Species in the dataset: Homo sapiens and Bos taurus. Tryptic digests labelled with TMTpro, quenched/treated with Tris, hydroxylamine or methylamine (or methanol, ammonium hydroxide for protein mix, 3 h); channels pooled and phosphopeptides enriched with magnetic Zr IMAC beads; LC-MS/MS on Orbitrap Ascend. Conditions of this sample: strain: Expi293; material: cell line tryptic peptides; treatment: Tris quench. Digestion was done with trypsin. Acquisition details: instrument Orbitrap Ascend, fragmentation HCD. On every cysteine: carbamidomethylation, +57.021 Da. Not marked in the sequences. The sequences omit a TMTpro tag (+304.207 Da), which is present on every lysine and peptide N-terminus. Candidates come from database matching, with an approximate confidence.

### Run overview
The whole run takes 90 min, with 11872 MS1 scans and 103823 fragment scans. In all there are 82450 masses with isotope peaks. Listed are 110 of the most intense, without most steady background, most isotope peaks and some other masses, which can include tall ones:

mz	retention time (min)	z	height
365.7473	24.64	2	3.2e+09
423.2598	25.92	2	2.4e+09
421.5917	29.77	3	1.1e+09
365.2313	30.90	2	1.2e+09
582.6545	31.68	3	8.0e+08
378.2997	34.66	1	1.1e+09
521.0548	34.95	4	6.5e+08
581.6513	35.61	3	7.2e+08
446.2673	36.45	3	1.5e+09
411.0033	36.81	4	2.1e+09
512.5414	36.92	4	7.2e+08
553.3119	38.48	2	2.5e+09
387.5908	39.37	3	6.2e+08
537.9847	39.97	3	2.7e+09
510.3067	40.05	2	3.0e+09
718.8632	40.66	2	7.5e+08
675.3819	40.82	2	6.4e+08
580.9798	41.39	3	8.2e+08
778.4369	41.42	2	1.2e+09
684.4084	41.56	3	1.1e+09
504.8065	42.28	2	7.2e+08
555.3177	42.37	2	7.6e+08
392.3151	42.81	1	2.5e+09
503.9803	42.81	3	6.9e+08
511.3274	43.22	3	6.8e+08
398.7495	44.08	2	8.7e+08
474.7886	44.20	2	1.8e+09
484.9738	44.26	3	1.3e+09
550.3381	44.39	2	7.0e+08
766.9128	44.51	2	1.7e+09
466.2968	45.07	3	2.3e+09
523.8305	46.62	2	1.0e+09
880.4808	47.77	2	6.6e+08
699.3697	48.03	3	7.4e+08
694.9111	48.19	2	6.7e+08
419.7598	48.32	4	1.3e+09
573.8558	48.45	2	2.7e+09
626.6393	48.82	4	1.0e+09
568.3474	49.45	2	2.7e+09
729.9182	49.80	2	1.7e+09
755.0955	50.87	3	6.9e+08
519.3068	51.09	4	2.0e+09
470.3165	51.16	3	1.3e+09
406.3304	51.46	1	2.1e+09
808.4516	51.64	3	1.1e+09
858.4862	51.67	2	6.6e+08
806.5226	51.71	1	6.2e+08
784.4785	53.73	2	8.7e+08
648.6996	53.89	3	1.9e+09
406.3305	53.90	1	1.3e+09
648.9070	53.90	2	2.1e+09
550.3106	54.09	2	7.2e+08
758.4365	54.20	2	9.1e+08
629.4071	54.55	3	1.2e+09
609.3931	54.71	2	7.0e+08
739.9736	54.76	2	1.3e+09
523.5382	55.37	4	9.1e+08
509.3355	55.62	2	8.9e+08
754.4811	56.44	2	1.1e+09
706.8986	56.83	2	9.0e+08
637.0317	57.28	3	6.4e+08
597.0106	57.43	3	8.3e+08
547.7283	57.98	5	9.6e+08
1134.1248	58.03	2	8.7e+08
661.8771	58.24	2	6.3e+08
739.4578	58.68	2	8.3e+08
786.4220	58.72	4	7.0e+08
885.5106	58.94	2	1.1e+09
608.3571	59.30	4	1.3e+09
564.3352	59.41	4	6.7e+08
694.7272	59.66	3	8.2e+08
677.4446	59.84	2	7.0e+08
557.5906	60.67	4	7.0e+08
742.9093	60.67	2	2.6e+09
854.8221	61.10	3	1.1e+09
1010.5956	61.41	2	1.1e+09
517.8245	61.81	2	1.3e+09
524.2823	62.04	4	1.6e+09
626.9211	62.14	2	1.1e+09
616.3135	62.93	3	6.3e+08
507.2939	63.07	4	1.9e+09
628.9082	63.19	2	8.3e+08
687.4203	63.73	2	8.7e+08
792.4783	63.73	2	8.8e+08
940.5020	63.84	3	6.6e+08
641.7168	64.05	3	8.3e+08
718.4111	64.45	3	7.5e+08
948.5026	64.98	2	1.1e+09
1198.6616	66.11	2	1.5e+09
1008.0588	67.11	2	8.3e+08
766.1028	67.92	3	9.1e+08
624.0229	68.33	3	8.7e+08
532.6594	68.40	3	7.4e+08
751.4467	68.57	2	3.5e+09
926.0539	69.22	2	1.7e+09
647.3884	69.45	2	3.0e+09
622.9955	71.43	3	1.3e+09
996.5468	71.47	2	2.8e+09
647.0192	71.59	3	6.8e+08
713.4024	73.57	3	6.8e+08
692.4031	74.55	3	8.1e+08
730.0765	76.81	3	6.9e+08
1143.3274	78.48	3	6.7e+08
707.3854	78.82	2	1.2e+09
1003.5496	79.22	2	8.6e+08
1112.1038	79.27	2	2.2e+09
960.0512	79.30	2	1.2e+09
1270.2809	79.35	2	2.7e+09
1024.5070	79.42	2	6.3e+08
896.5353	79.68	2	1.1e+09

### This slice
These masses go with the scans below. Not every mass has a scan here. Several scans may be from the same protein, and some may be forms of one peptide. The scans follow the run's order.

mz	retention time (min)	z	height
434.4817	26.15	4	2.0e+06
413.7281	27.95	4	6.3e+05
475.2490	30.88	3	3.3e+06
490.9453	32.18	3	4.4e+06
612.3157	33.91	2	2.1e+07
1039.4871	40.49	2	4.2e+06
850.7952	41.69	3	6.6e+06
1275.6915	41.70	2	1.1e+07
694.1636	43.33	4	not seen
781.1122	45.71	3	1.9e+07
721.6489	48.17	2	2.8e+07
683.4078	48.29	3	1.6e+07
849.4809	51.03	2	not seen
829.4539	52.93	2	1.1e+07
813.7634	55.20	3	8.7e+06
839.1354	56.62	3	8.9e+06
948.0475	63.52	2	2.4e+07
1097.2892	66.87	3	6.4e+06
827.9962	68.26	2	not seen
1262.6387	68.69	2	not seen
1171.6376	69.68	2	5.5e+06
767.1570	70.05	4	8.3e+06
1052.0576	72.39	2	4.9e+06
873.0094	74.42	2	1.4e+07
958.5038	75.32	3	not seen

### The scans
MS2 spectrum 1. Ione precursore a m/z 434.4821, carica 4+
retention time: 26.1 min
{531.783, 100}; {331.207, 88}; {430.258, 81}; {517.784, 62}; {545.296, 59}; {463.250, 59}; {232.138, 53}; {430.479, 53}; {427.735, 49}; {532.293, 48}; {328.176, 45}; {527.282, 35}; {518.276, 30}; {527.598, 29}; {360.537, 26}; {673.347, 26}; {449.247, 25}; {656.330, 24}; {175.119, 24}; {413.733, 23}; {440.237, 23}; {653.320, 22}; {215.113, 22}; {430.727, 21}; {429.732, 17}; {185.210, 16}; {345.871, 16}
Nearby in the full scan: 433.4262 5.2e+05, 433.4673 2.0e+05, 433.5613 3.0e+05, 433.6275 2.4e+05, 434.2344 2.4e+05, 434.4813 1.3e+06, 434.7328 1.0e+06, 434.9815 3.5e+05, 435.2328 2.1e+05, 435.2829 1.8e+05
Ion assignments:
- 175.12: y1
- 215.11: y2-NH3
- 232.14: y2
- 328.18: y6-H2O++
- 331.21: y3
- 427.74: b4++
- 463.25: b5++
- 527.28: y5-H2O
- 531.78: b6++
- 545.30: y5
- 653.32: b8++
- 656.33: y6-NH3
- 673.35: y6
ID: YRTEAHQDVVGR - 0.99
Protein: RNA cytidine acetyltransferase (NAT10, Q9H0A0)

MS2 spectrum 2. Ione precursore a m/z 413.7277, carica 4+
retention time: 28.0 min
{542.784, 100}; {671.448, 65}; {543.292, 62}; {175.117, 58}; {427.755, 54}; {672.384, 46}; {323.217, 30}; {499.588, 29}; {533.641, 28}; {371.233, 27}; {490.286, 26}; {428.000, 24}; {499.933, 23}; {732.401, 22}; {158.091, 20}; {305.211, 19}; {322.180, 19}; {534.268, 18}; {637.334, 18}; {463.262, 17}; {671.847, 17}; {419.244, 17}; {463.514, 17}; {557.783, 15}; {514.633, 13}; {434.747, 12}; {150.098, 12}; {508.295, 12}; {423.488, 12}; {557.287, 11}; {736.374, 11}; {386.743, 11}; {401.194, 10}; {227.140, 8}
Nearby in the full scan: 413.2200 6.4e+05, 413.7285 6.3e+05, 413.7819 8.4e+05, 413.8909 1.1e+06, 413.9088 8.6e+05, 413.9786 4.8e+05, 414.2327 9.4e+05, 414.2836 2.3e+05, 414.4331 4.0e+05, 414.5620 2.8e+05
Ion assignments: none made
ID: unidentified

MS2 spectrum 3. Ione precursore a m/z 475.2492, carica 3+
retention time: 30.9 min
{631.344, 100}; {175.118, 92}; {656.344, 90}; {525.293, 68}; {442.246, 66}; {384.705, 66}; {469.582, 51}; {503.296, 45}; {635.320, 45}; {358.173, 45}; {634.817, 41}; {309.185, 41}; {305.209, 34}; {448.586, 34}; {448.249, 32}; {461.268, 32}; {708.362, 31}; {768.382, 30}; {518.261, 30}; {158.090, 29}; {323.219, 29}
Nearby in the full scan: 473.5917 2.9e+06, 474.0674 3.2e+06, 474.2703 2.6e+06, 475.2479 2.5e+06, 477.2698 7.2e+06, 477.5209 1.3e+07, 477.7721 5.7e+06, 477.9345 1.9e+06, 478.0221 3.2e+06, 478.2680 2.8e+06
Ion assignments:
- 158.09: y1-NH3
- 175.12: y1
- 384.71: y6++
- 469.58: parent-NH3+++
- 503.30: y4
- 518.26: b6++
- 525.29: b2
- 631.34: y5
- 656.34: b3
ID: YGMHQNTLR - 0.99
Protein: 60S ribosomal export protein NMD3 (NMD3, Q96D46)

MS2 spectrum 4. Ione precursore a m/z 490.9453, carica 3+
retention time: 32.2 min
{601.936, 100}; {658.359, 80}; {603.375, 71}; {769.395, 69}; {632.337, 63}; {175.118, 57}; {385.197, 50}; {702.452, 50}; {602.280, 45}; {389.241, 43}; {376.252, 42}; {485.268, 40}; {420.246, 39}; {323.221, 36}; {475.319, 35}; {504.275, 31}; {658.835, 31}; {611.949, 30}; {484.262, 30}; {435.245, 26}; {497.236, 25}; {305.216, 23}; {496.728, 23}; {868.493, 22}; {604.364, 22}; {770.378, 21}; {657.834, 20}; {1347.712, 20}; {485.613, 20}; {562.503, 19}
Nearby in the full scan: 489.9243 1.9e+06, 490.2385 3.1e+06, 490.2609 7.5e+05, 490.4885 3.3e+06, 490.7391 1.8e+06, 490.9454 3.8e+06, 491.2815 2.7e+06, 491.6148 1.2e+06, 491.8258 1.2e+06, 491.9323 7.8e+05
Ion assignments:
- 175.12: y1
- 305.22: cleaved tag
- 376.25: b1
- 385.20: y6++
- 475.32: b2
- 485.27: parent-NH3+++
- 504.28: y4
- 603.38: b3
- 632.34: y5
- 702.45: b4
- 769.40: y6
ID: AVQVHQDTLR - 0.99
Protein: Protein argonaute-2 (AGO2, Q9UKV8) (or a close relative)

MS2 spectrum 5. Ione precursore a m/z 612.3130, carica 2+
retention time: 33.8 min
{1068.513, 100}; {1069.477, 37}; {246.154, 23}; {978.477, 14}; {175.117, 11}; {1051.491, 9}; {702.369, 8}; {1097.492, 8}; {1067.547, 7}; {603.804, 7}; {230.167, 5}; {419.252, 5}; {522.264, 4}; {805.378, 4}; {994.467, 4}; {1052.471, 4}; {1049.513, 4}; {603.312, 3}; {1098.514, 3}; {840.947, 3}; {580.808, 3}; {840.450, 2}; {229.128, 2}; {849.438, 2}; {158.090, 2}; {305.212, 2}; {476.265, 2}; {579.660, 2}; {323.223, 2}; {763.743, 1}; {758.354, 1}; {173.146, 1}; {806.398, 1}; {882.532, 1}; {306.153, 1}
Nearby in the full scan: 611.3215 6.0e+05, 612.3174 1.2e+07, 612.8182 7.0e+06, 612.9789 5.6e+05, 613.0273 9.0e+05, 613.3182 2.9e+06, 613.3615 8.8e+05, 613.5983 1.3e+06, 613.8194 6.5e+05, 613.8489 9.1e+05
Ion assignments:
- 158.09: y1-NH3
- 175.12: y1
- 229.13: y2-NH3
- 246.15: y2
- 305.21: cleaved tag
- 419.25: b1
- 522.26: y4
- 603.31: parent-H2O++
- 603.80: parent-NH3++
- 702.37: b4
- 805.38: y7
- 849.44: b5
- 978.48: b6
- 1049.51: b7
ID: NGPEFEAR - 0.99
Protein: Splicing factor 3A subunit 1 (SF3A1, Q15459)

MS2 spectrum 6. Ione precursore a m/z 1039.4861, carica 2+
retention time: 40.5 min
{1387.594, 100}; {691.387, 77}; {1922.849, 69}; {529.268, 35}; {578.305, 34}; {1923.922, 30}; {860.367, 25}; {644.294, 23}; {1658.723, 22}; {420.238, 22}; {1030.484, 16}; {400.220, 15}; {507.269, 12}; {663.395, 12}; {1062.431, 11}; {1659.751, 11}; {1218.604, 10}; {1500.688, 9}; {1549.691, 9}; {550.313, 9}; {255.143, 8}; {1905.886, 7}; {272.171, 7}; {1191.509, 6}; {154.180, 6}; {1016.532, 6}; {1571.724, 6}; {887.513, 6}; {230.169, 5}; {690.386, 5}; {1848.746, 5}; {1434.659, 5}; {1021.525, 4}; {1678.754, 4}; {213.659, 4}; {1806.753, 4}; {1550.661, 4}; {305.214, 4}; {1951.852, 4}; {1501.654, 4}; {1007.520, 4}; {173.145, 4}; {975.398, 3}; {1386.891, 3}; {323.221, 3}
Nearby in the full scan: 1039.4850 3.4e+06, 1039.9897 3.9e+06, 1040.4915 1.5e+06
Ion assignments:
- 255.14: y2-NH3
- 272.17: y2
- 305.21: cleaved tag
- 400.22: y4
- 420.24: b1
- 507.27: b2
- 529.27: y5
- 550.31: a3
- 578.31: b3
- 644.29: y6
- 663.40: a4
- 691.39: b4
- 860.37: y8
- 887.51: b6
- 975.40: y9
- 1016.53: b7
- 1030.48: parent-H2O++
- 1062.43: y10
- 1218.60: b9
- 1387.59: y13
- 1434.66: b11
- 1500.69: y14
- 1549.69: b12
- 1571.72: y15
- 1658.72: y16
- 1678.75: b13
ID: DSAIPVESDTDDEGAPR - 0.99
Protein: 60S ribosomal export protein NMD3 (NMD3, Q96D46)

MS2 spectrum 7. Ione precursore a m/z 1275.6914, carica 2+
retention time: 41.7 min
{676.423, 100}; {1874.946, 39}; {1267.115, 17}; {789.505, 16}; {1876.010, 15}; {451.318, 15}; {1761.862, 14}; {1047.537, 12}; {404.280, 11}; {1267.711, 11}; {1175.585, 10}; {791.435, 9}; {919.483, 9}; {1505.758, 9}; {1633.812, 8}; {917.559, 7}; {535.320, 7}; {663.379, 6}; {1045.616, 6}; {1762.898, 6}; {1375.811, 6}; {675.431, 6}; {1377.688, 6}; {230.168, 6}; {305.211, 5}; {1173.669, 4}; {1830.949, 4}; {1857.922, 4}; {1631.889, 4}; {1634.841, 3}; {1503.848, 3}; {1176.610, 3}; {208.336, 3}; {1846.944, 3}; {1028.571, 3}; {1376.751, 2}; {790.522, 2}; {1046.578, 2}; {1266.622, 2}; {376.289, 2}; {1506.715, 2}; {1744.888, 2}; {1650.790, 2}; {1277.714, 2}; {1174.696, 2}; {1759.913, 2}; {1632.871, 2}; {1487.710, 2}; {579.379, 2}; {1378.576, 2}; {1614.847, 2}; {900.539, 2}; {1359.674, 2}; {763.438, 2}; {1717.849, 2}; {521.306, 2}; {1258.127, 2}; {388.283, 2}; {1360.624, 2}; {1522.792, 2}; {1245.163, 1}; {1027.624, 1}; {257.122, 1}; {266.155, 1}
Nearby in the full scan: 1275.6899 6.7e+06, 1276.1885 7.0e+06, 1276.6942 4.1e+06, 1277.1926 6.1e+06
Ion assignments:
- 257.12: internal-QQ
- 305.21: cleaved tag
- 376.29: a1
- 404.28: b1
- 451.32: y1
- 535.32: b2
- 579.38: y2
- 663.38: b3
- 676.42: y3
- 763.44: a4
- 789.51: y4
- 791.44: b4
- 900.54: y5-NH3
- 917.56: y5
- 919.48: b5
- 1045.62: y6
- 1047.54: b6
- 1173.67: y7
- 1175.59: b7
- 1359.67: b9-H2O
- 1375.81: y9
- 1377.69: b9
- 1503.85: y10
- 1505.76: b10
- 1614.85: y11-NH3
- 1631.89: y11
- 1633.81: b11
- 1744.89: b12-NH3
- 1759.91: y12
- 1761.86: b12
- 1857.92: b13-NH3
- 1874.95: b13
ID: VMQQQQQTTQQQLPQK - 0.99
Protein: Splicing factor 3A subunit 1 (SF3A1, Q15459)

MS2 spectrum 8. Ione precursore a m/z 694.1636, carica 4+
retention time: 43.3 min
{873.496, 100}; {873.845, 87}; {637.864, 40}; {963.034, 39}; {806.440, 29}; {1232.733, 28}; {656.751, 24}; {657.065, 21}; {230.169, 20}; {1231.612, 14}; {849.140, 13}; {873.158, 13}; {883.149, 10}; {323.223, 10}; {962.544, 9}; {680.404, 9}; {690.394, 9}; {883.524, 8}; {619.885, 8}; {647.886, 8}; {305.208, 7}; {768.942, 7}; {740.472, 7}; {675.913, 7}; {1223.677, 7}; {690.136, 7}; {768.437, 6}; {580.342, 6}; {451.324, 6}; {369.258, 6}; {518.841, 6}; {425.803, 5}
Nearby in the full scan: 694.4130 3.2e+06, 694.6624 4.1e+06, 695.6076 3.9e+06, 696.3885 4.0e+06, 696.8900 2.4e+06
Ion assignments:
- 369.26: b1++
- 425.80: b2++
- 451.32: y1
- 518.84: b4++
- 619.89: y5++
- 647.89: b6++
- 656.75: b9+++
- 740.47: y7++
- 768.44: b8++
- 768.94: b8++ isotope
- 962.54: y11++
ID: KIGEEEIQKPEEK - 0.90
Protein: Splicing factor 3A subunit 1 (SF3A1, Q15459)

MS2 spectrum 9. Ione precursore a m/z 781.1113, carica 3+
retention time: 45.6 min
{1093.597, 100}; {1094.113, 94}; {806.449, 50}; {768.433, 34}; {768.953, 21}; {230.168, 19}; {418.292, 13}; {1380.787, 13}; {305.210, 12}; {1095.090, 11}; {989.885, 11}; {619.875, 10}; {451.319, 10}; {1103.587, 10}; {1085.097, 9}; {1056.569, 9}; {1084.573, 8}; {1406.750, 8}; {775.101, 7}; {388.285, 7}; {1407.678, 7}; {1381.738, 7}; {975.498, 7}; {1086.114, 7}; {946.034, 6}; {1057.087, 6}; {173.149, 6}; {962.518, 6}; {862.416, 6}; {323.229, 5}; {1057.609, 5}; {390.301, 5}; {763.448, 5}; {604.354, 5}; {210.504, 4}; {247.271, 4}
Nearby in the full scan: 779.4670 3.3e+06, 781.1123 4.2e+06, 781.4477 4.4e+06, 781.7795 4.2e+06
Ion assignments:
- 305.21: cleaved tag
- 390.30: a1
- 418.29: b1
- 451.32: y1
- 604.35: b3
- 619.88: y5++
- 768.43: b8++
- 775.10: parent-H2O+++
- 806.45: y4
- 962.52: y11++
- 1103.59: b7
ID: IGEEEIQKPEEK - 0.90
Protein: Splicing factor 3A subunit 1 (SF3A1, Q15459)

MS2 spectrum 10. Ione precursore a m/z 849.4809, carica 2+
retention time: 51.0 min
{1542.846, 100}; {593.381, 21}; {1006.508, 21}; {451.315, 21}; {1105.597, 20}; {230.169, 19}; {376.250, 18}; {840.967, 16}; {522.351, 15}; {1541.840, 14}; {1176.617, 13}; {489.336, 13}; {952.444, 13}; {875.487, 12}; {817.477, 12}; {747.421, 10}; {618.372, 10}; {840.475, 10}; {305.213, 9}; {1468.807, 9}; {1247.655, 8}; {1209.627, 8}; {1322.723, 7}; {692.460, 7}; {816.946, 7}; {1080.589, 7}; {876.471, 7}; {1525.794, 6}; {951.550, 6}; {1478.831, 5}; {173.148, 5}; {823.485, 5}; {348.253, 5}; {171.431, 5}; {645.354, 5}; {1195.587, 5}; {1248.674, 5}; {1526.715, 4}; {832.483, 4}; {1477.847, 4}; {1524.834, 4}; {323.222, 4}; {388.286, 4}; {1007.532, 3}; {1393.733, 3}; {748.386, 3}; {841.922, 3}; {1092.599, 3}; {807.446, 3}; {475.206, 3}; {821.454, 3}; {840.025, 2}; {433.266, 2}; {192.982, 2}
Ion assignments:
- 305.21: cleaved tag
- 348.25: a1
- 376.25: b1
- 451.32: y1
- 489.34: b2
- 522.35: y2
- 593.38: y3
- 618.37: b3
- 692.46: y4
- 747.42: b4
- 823.49: y5
- 840.48: parent-H2O++
- 840.97: parent-NH3++
- 875.49: b5
- 951.55: y6
- 1006.51: b6
- 1080.59: y7
- 1105.60: b7
- 1176.62: b8
- 1209.63: y8
- 1247.66: b9
- 1322.72: y9
ID: AIEEQMVAAK - 0.99
Protein: RNA cytidine acetyltransferase (NAT10, Q9H0A0)

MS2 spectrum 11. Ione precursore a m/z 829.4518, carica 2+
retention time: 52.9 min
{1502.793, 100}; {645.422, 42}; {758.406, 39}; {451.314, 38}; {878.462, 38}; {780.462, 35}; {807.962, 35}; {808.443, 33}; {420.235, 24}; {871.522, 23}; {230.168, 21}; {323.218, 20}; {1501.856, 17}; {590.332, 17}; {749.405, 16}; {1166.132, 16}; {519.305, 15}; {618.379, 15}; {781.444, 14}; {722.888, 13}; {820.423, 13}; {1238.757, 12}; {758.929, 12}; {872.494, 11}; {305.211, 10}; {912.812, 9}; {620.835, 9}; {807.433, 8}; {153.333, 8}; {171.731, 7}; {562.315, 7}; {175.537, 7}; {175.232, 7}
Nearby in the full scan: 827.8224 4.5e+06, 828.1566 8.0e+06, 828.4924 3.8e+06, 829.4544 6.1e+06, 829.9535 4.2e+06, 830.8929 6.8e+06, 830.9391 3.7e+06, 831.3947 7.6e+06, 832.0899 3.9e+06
Ion assignments:
- 305.21: cleaved tag
- 420.24: b1
- 451.31: y1
- 519.31: b2
- 618.38: b3
- 749.41: b4
- 780.46: y4
- 878.46: b5
ID: DVVMEPTMK - 0.99
Protein: RNA cytidine acetyltransferase (NAT10, Q9H0A0)

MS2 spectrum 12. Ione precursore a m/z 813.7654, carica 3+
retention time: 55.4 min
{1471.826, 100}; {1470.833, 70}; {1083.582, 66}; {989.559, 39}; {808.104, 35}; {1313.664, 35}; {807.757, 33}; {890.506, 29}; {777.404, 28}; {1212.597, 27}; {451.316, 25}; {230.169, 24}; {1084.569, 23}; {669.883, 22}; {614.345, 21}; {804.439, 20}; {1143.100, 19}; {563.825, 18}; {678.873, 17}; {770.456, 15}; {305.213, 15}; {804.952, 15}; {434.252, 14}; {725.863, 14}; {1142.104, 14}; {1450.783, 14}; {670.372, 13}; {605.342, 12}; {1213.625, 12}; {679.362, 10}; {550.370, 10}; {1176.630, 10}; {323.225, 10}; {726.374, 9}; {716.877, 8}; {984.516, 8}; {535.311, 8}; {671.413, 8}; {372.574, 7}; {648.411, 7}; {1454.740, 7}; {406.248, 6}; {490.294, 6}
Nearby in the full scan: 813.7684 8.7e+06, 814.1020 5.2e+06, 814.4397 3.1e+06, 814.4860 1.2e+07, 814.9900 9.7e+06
Ion assignments:
- 305.21: cleaved tag
- 434.25: b1
- 535.31: b2
- 563.83: b7++
- 605.34: b8-H2O++
- 614.35: b8++
- 678.87: b9++
- 725.86: y13++
- 770.46: y7
- 807.76: parent-H2O+++
- 808.10: parent-NH3+++
- 890.51: b5
- 984.52: b15++
- 1083.58: y10
- 1313.66: y12
ID: ETIELVHTEPTDVAQLPSR - 0.99
Protein: Twinfilin-2 (TWF2, Q6IBS0)

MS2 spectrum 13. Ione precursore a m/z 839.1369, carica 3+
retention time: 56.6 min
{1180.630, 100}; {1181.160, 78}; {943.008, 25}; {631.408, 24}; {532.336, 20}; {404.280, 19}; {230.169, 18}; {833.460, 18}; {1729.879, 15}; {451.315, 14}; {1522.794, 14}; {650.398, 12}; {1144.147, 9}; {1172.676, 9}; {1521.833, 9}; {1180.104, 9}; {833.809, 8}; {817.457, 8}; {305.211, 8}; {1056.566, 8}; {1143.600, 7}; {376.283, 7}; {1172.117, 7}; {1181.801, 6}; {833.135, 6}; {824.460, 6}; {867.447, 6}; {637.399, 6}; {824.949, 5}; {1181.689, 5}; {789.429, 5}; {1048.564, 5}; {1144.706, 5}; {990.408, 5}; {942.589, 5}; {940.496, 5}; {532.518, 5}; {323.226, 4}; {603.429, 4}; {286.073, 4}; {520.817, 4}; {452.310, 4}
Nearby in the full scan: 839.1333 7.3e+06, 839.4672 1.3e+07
Ion assignments:
- 305.21: cleaved tag
- 376.28: a1
- 404.28: b1
- 451.32: y1
- 532.34: b2
- 631.41: b3
- 637.40: y2
- 650.40: y5++
- 833.14: parent-H2O+++
- 833.46: parent-NH3+++
- 943.01: y10++
- 1056.57: y12++
ID: VQVPNMQDKTEWK - 0.99
Protein: Splicing factor 3A subunit 1 (SF3A1, Q15459)

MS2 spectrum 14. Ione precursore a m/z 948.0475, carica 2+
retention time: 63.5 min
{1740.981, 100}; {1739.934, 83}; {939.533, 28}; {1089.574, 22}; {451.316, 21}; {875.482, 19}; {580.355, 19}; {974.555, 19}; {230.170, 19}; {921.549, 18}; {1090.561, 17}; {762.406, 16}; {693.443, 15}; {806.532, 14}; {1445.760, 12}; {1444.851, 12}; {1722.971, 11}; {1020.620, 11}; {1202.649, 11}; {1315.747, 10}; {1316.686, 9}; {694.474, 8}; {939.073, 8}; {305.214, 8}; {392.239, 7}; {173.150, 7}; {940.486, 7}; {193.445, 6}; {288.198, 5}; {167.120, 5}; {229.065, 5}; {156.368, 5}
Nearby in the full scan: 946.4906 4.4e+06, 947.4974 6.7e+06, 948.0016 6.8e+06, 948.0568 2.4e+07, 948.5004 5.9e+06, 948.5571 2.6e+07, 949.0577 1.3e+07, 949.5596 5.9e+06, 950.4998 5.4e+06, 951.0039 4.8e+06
Ion assignments:
- 305.21: cleaved tag
- 392.24: b1
- 451.32: y1
- 580.36: y2
- 693.44: y3
- 762.41: b4
- 806.53: y4
- 875.48: b5
- 921.55: y5
- 939.53: parent-NH3++
- 974.56: b6
- 1020.62: y6
- 1089.57: b7
- 1202.65: b8
- 1315.75: b9
ID: SNQQLVDIIEK - 0.99
Protein: Proteasome activator complex subunit 3 (PSME3, P61289)

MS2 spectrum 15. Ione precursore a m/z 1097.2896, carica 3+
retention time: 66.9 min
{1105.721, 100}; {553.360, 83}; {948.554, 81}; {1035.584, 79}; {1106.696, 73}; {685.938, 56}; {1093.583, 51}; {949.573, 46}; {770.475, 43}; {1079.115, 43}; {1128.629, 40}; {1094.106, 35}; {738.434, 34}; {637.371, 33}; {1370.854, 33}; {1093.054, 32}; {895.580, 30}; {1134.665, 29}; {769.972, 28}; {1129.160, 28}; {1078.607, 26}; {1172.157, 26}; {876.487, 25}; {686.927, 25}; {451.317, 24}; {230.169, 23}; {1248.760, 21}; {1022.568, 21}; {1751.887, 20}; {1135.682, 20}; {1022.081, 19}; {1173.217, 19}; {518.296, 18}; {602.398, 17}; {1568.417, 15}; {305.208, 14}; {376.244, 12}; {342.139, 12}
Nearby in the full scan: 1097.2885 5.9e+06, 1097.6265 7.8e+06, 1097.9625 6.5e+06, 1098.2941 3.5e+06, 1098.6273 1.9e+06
Ion assignments:
- 376.24: b1
- 451.32: y1
- 518.30: y7++
- 553.36: b5++
- 637.37: y3
- 685.94: b8++
- 738.43: y4
- 769.97: b10++
- 770.48: b10++ isotope
- 876.49: y13++
- 895.58: b3
- 948.55: y6
- 1022.08: b14++
- 1035.58: y7
- 1078.61: b15++
- 1079.12: b15++ isotope
- 1105.72: b5
- 1134.67: y8
- 1370.85: b8
ID: ASKPLPPAPAPDEYLVSPITGEK - 0.90
Protein: Splicing factor 3A subunit 1 (SF3A1, Q15459)

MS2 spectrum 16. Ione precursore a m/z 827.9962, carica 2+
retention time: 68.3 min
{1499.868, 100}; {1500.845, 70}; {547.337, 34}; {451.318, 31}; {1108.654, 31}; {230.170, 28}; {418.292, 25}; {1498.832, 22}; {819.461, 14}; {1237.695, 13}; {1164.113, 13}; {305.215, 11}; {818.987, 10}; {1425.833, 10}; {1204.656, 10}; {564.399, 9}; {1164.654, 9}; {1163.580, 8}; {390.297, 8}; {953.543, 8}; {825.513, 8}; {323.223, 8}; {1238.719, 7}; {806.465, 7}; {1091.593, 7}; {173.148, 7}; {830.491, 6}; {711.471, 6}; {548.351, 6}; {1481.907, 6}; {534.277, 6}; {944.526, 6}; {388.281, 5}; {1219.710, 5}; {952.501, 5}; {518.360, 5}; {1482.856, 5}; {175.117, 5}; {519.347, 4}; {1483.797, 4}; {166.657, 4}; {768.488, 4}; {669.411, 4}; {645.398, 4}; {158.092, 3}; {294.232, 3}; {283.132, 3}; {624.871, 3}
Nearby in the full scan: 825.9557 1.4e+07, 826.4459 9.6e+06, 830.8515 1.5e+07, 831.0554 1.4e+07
Ion assignments:
- 390.30: a1
- 418.29: b1
- 451.32: y1
- 519.35: a2
- 547.34: b2
- 564.40: y2
- 711.47: y3
- 818.99: parent-H2O++
- 825.51: y4
- 830.49: b5
- 944.53: b6
- 1091.59: b7
- 1108.65: y7
- 1204.66: b8
- 1219.71: y8-H2O
- 1237.70: y8
ID: IEPSVNFLK - 0.99
Protein: Vesicular integral-membrane protein VIP36 (LMAN2, Q12907)

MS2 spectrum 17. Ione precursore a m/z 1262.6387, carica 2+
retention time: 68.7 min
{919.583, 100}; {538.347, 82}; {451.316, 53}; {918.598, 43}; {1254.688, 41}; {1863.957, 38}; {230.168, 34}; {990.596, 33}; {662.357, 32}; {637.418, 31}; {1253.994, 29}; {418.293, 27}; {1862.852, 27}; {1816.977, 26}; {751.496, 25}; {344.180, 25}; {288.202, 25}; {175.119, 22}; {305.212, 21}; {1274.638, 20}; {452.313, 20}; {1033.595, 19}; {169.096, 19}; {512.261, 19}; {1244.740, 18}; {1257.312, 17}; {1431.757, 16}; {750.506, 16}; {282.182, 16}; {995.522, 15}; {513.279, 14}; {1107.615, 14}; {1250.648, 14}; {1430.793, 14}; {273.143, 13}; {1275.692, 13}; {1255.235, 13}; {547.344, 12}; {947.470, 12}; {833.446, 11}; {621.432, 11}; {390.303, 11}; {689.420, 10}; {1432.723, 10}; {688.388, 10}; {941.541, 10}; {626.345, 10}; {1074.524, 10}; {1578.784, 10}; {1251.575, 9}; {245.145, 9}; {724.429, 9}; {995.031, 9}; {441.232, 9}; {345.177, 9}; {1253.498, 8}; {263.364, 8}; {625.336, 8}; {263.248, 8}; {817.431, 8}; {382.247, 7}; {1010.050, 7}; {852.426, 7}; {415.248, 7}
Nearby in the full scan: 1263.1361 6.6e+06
Ion assignments:
- 175.12: y1
- 288.20: y2
- 305.21: cleaved tag
- 390.30: a1
- 418.29: b1
- 547.34: b2
- 662.36: b3
- 688.39: y6
- 817.43: y7
- 947.47: b6
- 1074.52: y9
- 1250.65: b9
- 1274.64: y11
- 1432.72: b11-H2O
- 1578.78: b12
ID: IEDGNNFGVSIQEETVAELR - 0.99
Protein: Proteasome activator complex subunit 3 (PSME3, P61289)

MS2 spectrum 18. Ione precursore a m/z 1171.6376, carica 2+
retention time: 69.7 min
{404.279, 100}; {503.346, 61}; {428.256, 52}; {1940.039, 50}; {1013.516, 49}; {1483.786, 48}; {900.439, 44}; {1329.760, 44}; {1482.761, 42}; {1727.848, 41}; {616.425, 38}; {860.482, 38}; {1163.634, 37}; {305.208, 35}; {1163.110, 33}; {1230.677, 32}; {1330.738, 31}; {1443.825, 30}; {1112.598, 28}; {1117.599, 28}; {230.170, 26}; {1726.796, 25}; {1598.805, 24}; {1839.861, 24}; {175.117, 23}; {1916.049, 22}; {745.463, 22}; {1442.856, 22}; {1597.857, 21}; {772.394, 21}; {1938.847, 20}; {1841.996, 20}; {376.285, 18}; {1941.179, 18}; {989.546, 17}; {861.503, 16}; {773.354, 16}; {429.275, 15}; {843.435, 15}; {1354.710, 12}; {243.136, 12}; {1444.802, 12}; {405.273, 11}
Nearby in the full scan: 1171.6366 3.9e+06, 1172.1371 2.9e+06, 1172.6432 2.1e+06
Ion assignments:
- 175.12: y1
- 376.29: a1
- 404.28: b1
- 428.26: y4
- 503.35: b2
- 616.43: b3
- 745.46: b4
- 772.39: y7
- 843.44: y8
- 860.48: b5
- 900.44: y9
- 989.55: b6
- 1013.52: y10
- 1112.60: y11
- 1117.60: b7
- 1163.11: parent-NH3++
- 1230.68: b8
- 1329.76: b9
- 1442.86: b10
- 1482.76: y14
ID: VVIEDEQLVLGASQEPVGR - 0.99
Protein: Twinfilin-2 (TWF2, Q6IBS0)

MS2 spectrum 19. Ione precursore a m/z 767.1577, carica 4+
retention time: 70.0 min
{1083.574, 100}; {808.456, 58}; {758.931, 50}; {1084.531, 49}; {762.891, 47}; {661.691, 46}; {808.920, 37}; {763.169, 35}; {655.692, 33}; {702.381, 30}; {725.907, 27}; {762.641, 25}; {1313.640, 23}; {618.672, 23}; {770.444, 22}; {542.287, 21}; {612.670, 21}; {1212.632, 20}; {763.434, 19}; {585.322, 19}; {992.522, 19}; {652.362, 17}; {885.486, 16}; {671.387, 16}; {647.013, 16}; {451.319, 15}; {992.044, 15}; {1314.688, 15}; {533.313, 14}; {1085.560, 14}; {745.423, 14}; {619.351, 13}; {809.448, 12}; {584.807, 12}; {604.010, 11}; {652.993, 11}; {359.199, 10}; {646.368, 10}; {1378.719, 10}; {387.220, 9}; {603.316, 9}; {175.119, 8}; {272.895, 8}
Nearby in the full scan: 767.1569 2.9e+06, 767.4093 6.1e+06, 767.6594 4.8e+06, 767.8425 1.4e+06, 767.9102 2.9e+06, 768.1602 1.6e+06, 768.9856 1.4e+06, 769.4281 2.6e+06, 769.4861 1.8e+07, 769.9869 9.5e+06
Relative to scan 12, the neutral mass is about 626.33 Da heavier. The peaks in common include scan 12's y7, y10 and y12. Moved by the same mass, divided by the ion's charge: that scan's b9++ to 992.04 (b14++ here).
Ion assignments:
- 175.12: y1
- 359.20: y3
- 533.31: b2
- 542.29: y10++
- 618.67: b13+++
- 661.69: b14+++
- 671.39: y6
- 702.38: b9++
- 758.93: b10++
- 762.89: parent-NH3++++
- 770.44: y7
- 808.46: b11++
- 885.49: y8
- 992.04: b14++
- 1083.57: y10
- 1212.63: y11
- 1313.64: y12
ID: LDLERETIELVHTEPTDVAQLPSR - 0.90
Protein: Twinfilin-2 (TWF2, Q6IBS0)

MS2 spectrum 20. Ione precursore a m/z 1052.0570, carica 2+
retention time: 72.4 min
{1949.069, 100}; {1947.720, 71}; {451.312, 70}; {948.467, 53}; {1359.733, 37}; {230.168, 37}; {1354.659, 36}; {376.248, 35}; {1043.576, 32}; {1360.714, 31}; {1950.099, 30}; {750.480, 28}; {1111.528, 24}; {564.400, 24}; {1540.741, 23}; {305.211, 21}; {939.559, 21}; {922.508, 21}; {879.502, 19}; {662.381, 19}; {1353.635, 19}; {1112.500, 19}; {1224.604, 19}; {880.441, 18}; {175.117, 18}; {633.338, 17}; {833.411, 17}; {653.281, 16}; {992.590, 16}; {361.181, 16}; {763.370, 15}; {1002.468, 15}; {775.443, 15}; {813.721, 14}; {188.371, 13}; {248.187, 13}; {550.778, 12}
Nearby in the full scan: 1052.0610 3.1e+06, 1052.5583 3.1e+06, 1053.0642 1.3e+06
Ion assignments:
- 305.21: cleaved tag
- 376.25: b1
- 451.31: y1
- 564.40: y2
- 633.34: b3
- 750.48: y3
- 833.41: b5
- 948.47: b6
- 992.59: y5
- 1111.53: b7
- 1224.60: b8
- 1353.64: b9
ID: AQEEADYIEWLK - 0.99
Protein: Protein KRI1 homolog (KRI1, Q8N9T8)

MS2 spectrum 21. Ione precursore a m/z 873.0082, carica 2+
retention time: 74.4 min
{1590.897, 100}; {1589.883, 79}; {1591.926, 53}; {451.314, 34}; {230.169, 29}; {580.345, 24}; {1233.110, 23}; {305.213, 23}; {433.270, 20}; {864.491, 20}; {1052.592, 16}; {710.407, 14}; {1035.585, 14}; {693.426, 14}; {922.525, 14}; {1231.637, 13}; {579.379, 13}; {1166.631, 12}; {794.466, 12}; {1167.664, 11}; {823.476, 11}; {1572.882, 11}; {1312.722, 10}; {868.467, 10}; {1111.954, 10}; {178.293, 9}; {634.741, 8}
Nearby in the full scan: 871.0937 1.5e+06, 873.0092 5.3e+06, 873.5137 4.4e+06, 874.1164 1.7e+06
Ion assignments:
- 305.21: cleaved tag
- 433.27: b1
- 451.31: y1
- 579.38: y2
- 580.35: b2
- 693.43: b3
- 710.41: y3
- 794.47: b4
- 864.49: parent-NH3++
- 922.53: b5
- 1035.59: y6-NH3
- 1052.59: y6
- 1166.63: b7
ID: QFLTQLMQK - 0.99
Protein: Splicing factor 3A subunit 1 (SF3A1, Q15459)

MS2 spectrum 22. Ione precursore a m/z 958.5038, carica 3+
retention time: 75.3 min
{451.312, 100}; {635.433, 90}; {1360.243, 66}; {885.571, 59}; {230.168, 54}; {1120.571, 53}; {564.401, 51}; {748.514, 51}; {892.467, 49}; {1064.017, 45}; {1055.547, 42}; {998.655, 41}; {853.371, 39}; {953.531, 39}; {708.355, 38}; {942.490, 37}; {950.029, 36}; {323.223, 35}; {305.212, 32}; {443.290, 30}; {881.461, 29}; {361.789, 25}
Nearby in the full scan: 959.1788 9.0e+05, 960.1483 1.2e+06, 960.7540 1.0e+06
Ion assignments:
- 305.21: cleaved tag
- 443.29: y5++
- 451.31: y1
- 564.40: y2
- 635.43: y3
- 708.36: b4
- 748.51: y4
- 885.57: y5
- 892.47: b6
- 998.66: y6
- 1055.55: b7
ID: DSNSLAYYNMANGAVIHLALK - 0.90
Protein: Splicing factor 3A subunit 1 (SF3A1, Q15459)

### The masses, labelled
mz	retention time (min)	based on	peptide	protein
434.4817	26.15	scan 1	YRTEAHQDVVGR	NAT10
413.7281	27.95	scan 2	unlabelled	-
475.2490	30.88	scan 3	YGMHQNTLR	NMD3
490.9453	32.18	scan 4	AVQVHQDTLR	AGO2 (or a close relative)
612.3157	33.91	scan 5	NGPEFEAR	SF3A1
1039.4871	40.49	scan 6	DSAIPVESDTDDEGAPR	NMD3
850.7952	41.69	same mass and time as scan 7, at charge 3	VMQQQQQTTQQQLPQK	SF3A1
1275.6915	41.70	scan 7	VMQQQQQTTQQQLPQK	SF3A1
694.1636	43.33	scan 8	KIGEEEIQKPEEK	SF3A1
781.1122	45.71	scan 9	IGEEEIQKPEEK	SF3A1
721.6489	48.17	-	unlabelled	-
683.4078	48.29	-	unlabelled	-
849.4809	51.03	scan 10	AIEEQMVAAK	NAT10
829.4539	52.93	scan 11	DVVMEPTMK	NAT10
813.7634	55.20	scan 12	ETIELVHTEPTDVAQLPSR	TWF2
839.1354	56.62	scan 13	VQVPNMQDKTEWK	SF3A1
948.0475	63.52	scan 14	SNQQLVDIIEK	PSME3
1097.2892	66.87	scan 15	ASKPLPPAPAPDEYLVSPITGEK	SF3A1
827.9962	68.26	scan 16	IEPSVNFLK	LMAN2
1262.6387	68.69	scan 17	IEDGNNFGVSIQEETVAELR	PSME3
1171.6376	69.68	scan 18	VVIEDEQLVLGASQEPVGR	TWF2
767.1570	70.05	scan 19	LDLERETIELVHTEPTDVAQLPSR	TWF2
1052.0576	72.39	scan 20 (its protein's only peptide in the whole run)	AQEEADYIEWLK	KRI1 (rests on one peptide)
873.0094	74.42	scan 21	QFLTQLMQK	SF3A1
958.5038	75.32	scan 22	DSNSLAYYNMANGAVIHLALK	SF3A1

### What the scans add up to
- Scans 1, 10 and 11: 3 peptides of RNA cytidine acetyltransferase (NAT10, Q9H0A0). These scans cover residues 171-182 and 913-931 of its 1025 residues.
- Scans 3 and 6: 2 peptides of 60S ribosomal export protein NMD3 (NMD3, Q96D46). These scans cover residues 179-187 and 461-477 of its 503 residues.
- Scans 5, 7, 8, 9, 13, 15, 21 and 22: 8 peptides of Splicing factor 3A subunit 1 (SF3A1, Q15459). These scans cover residues 63-70, 116-131, 180-188, 397-419, 487-499, 709-721 and 766-786 of its 793 residues.
- Scans 12, 18 and 19: 3 peptides of Twinfilin-2 (TWF2, Q6IBS0). These scans cover residues 30-48 and 205-228 of its 349 residues.
- Scans 14 and 17: 2 peptides of Proteasome activator complex subunit 3 (PSME3, P61289). These scans cover residues 111-121 and 147-166 of its 254 residues.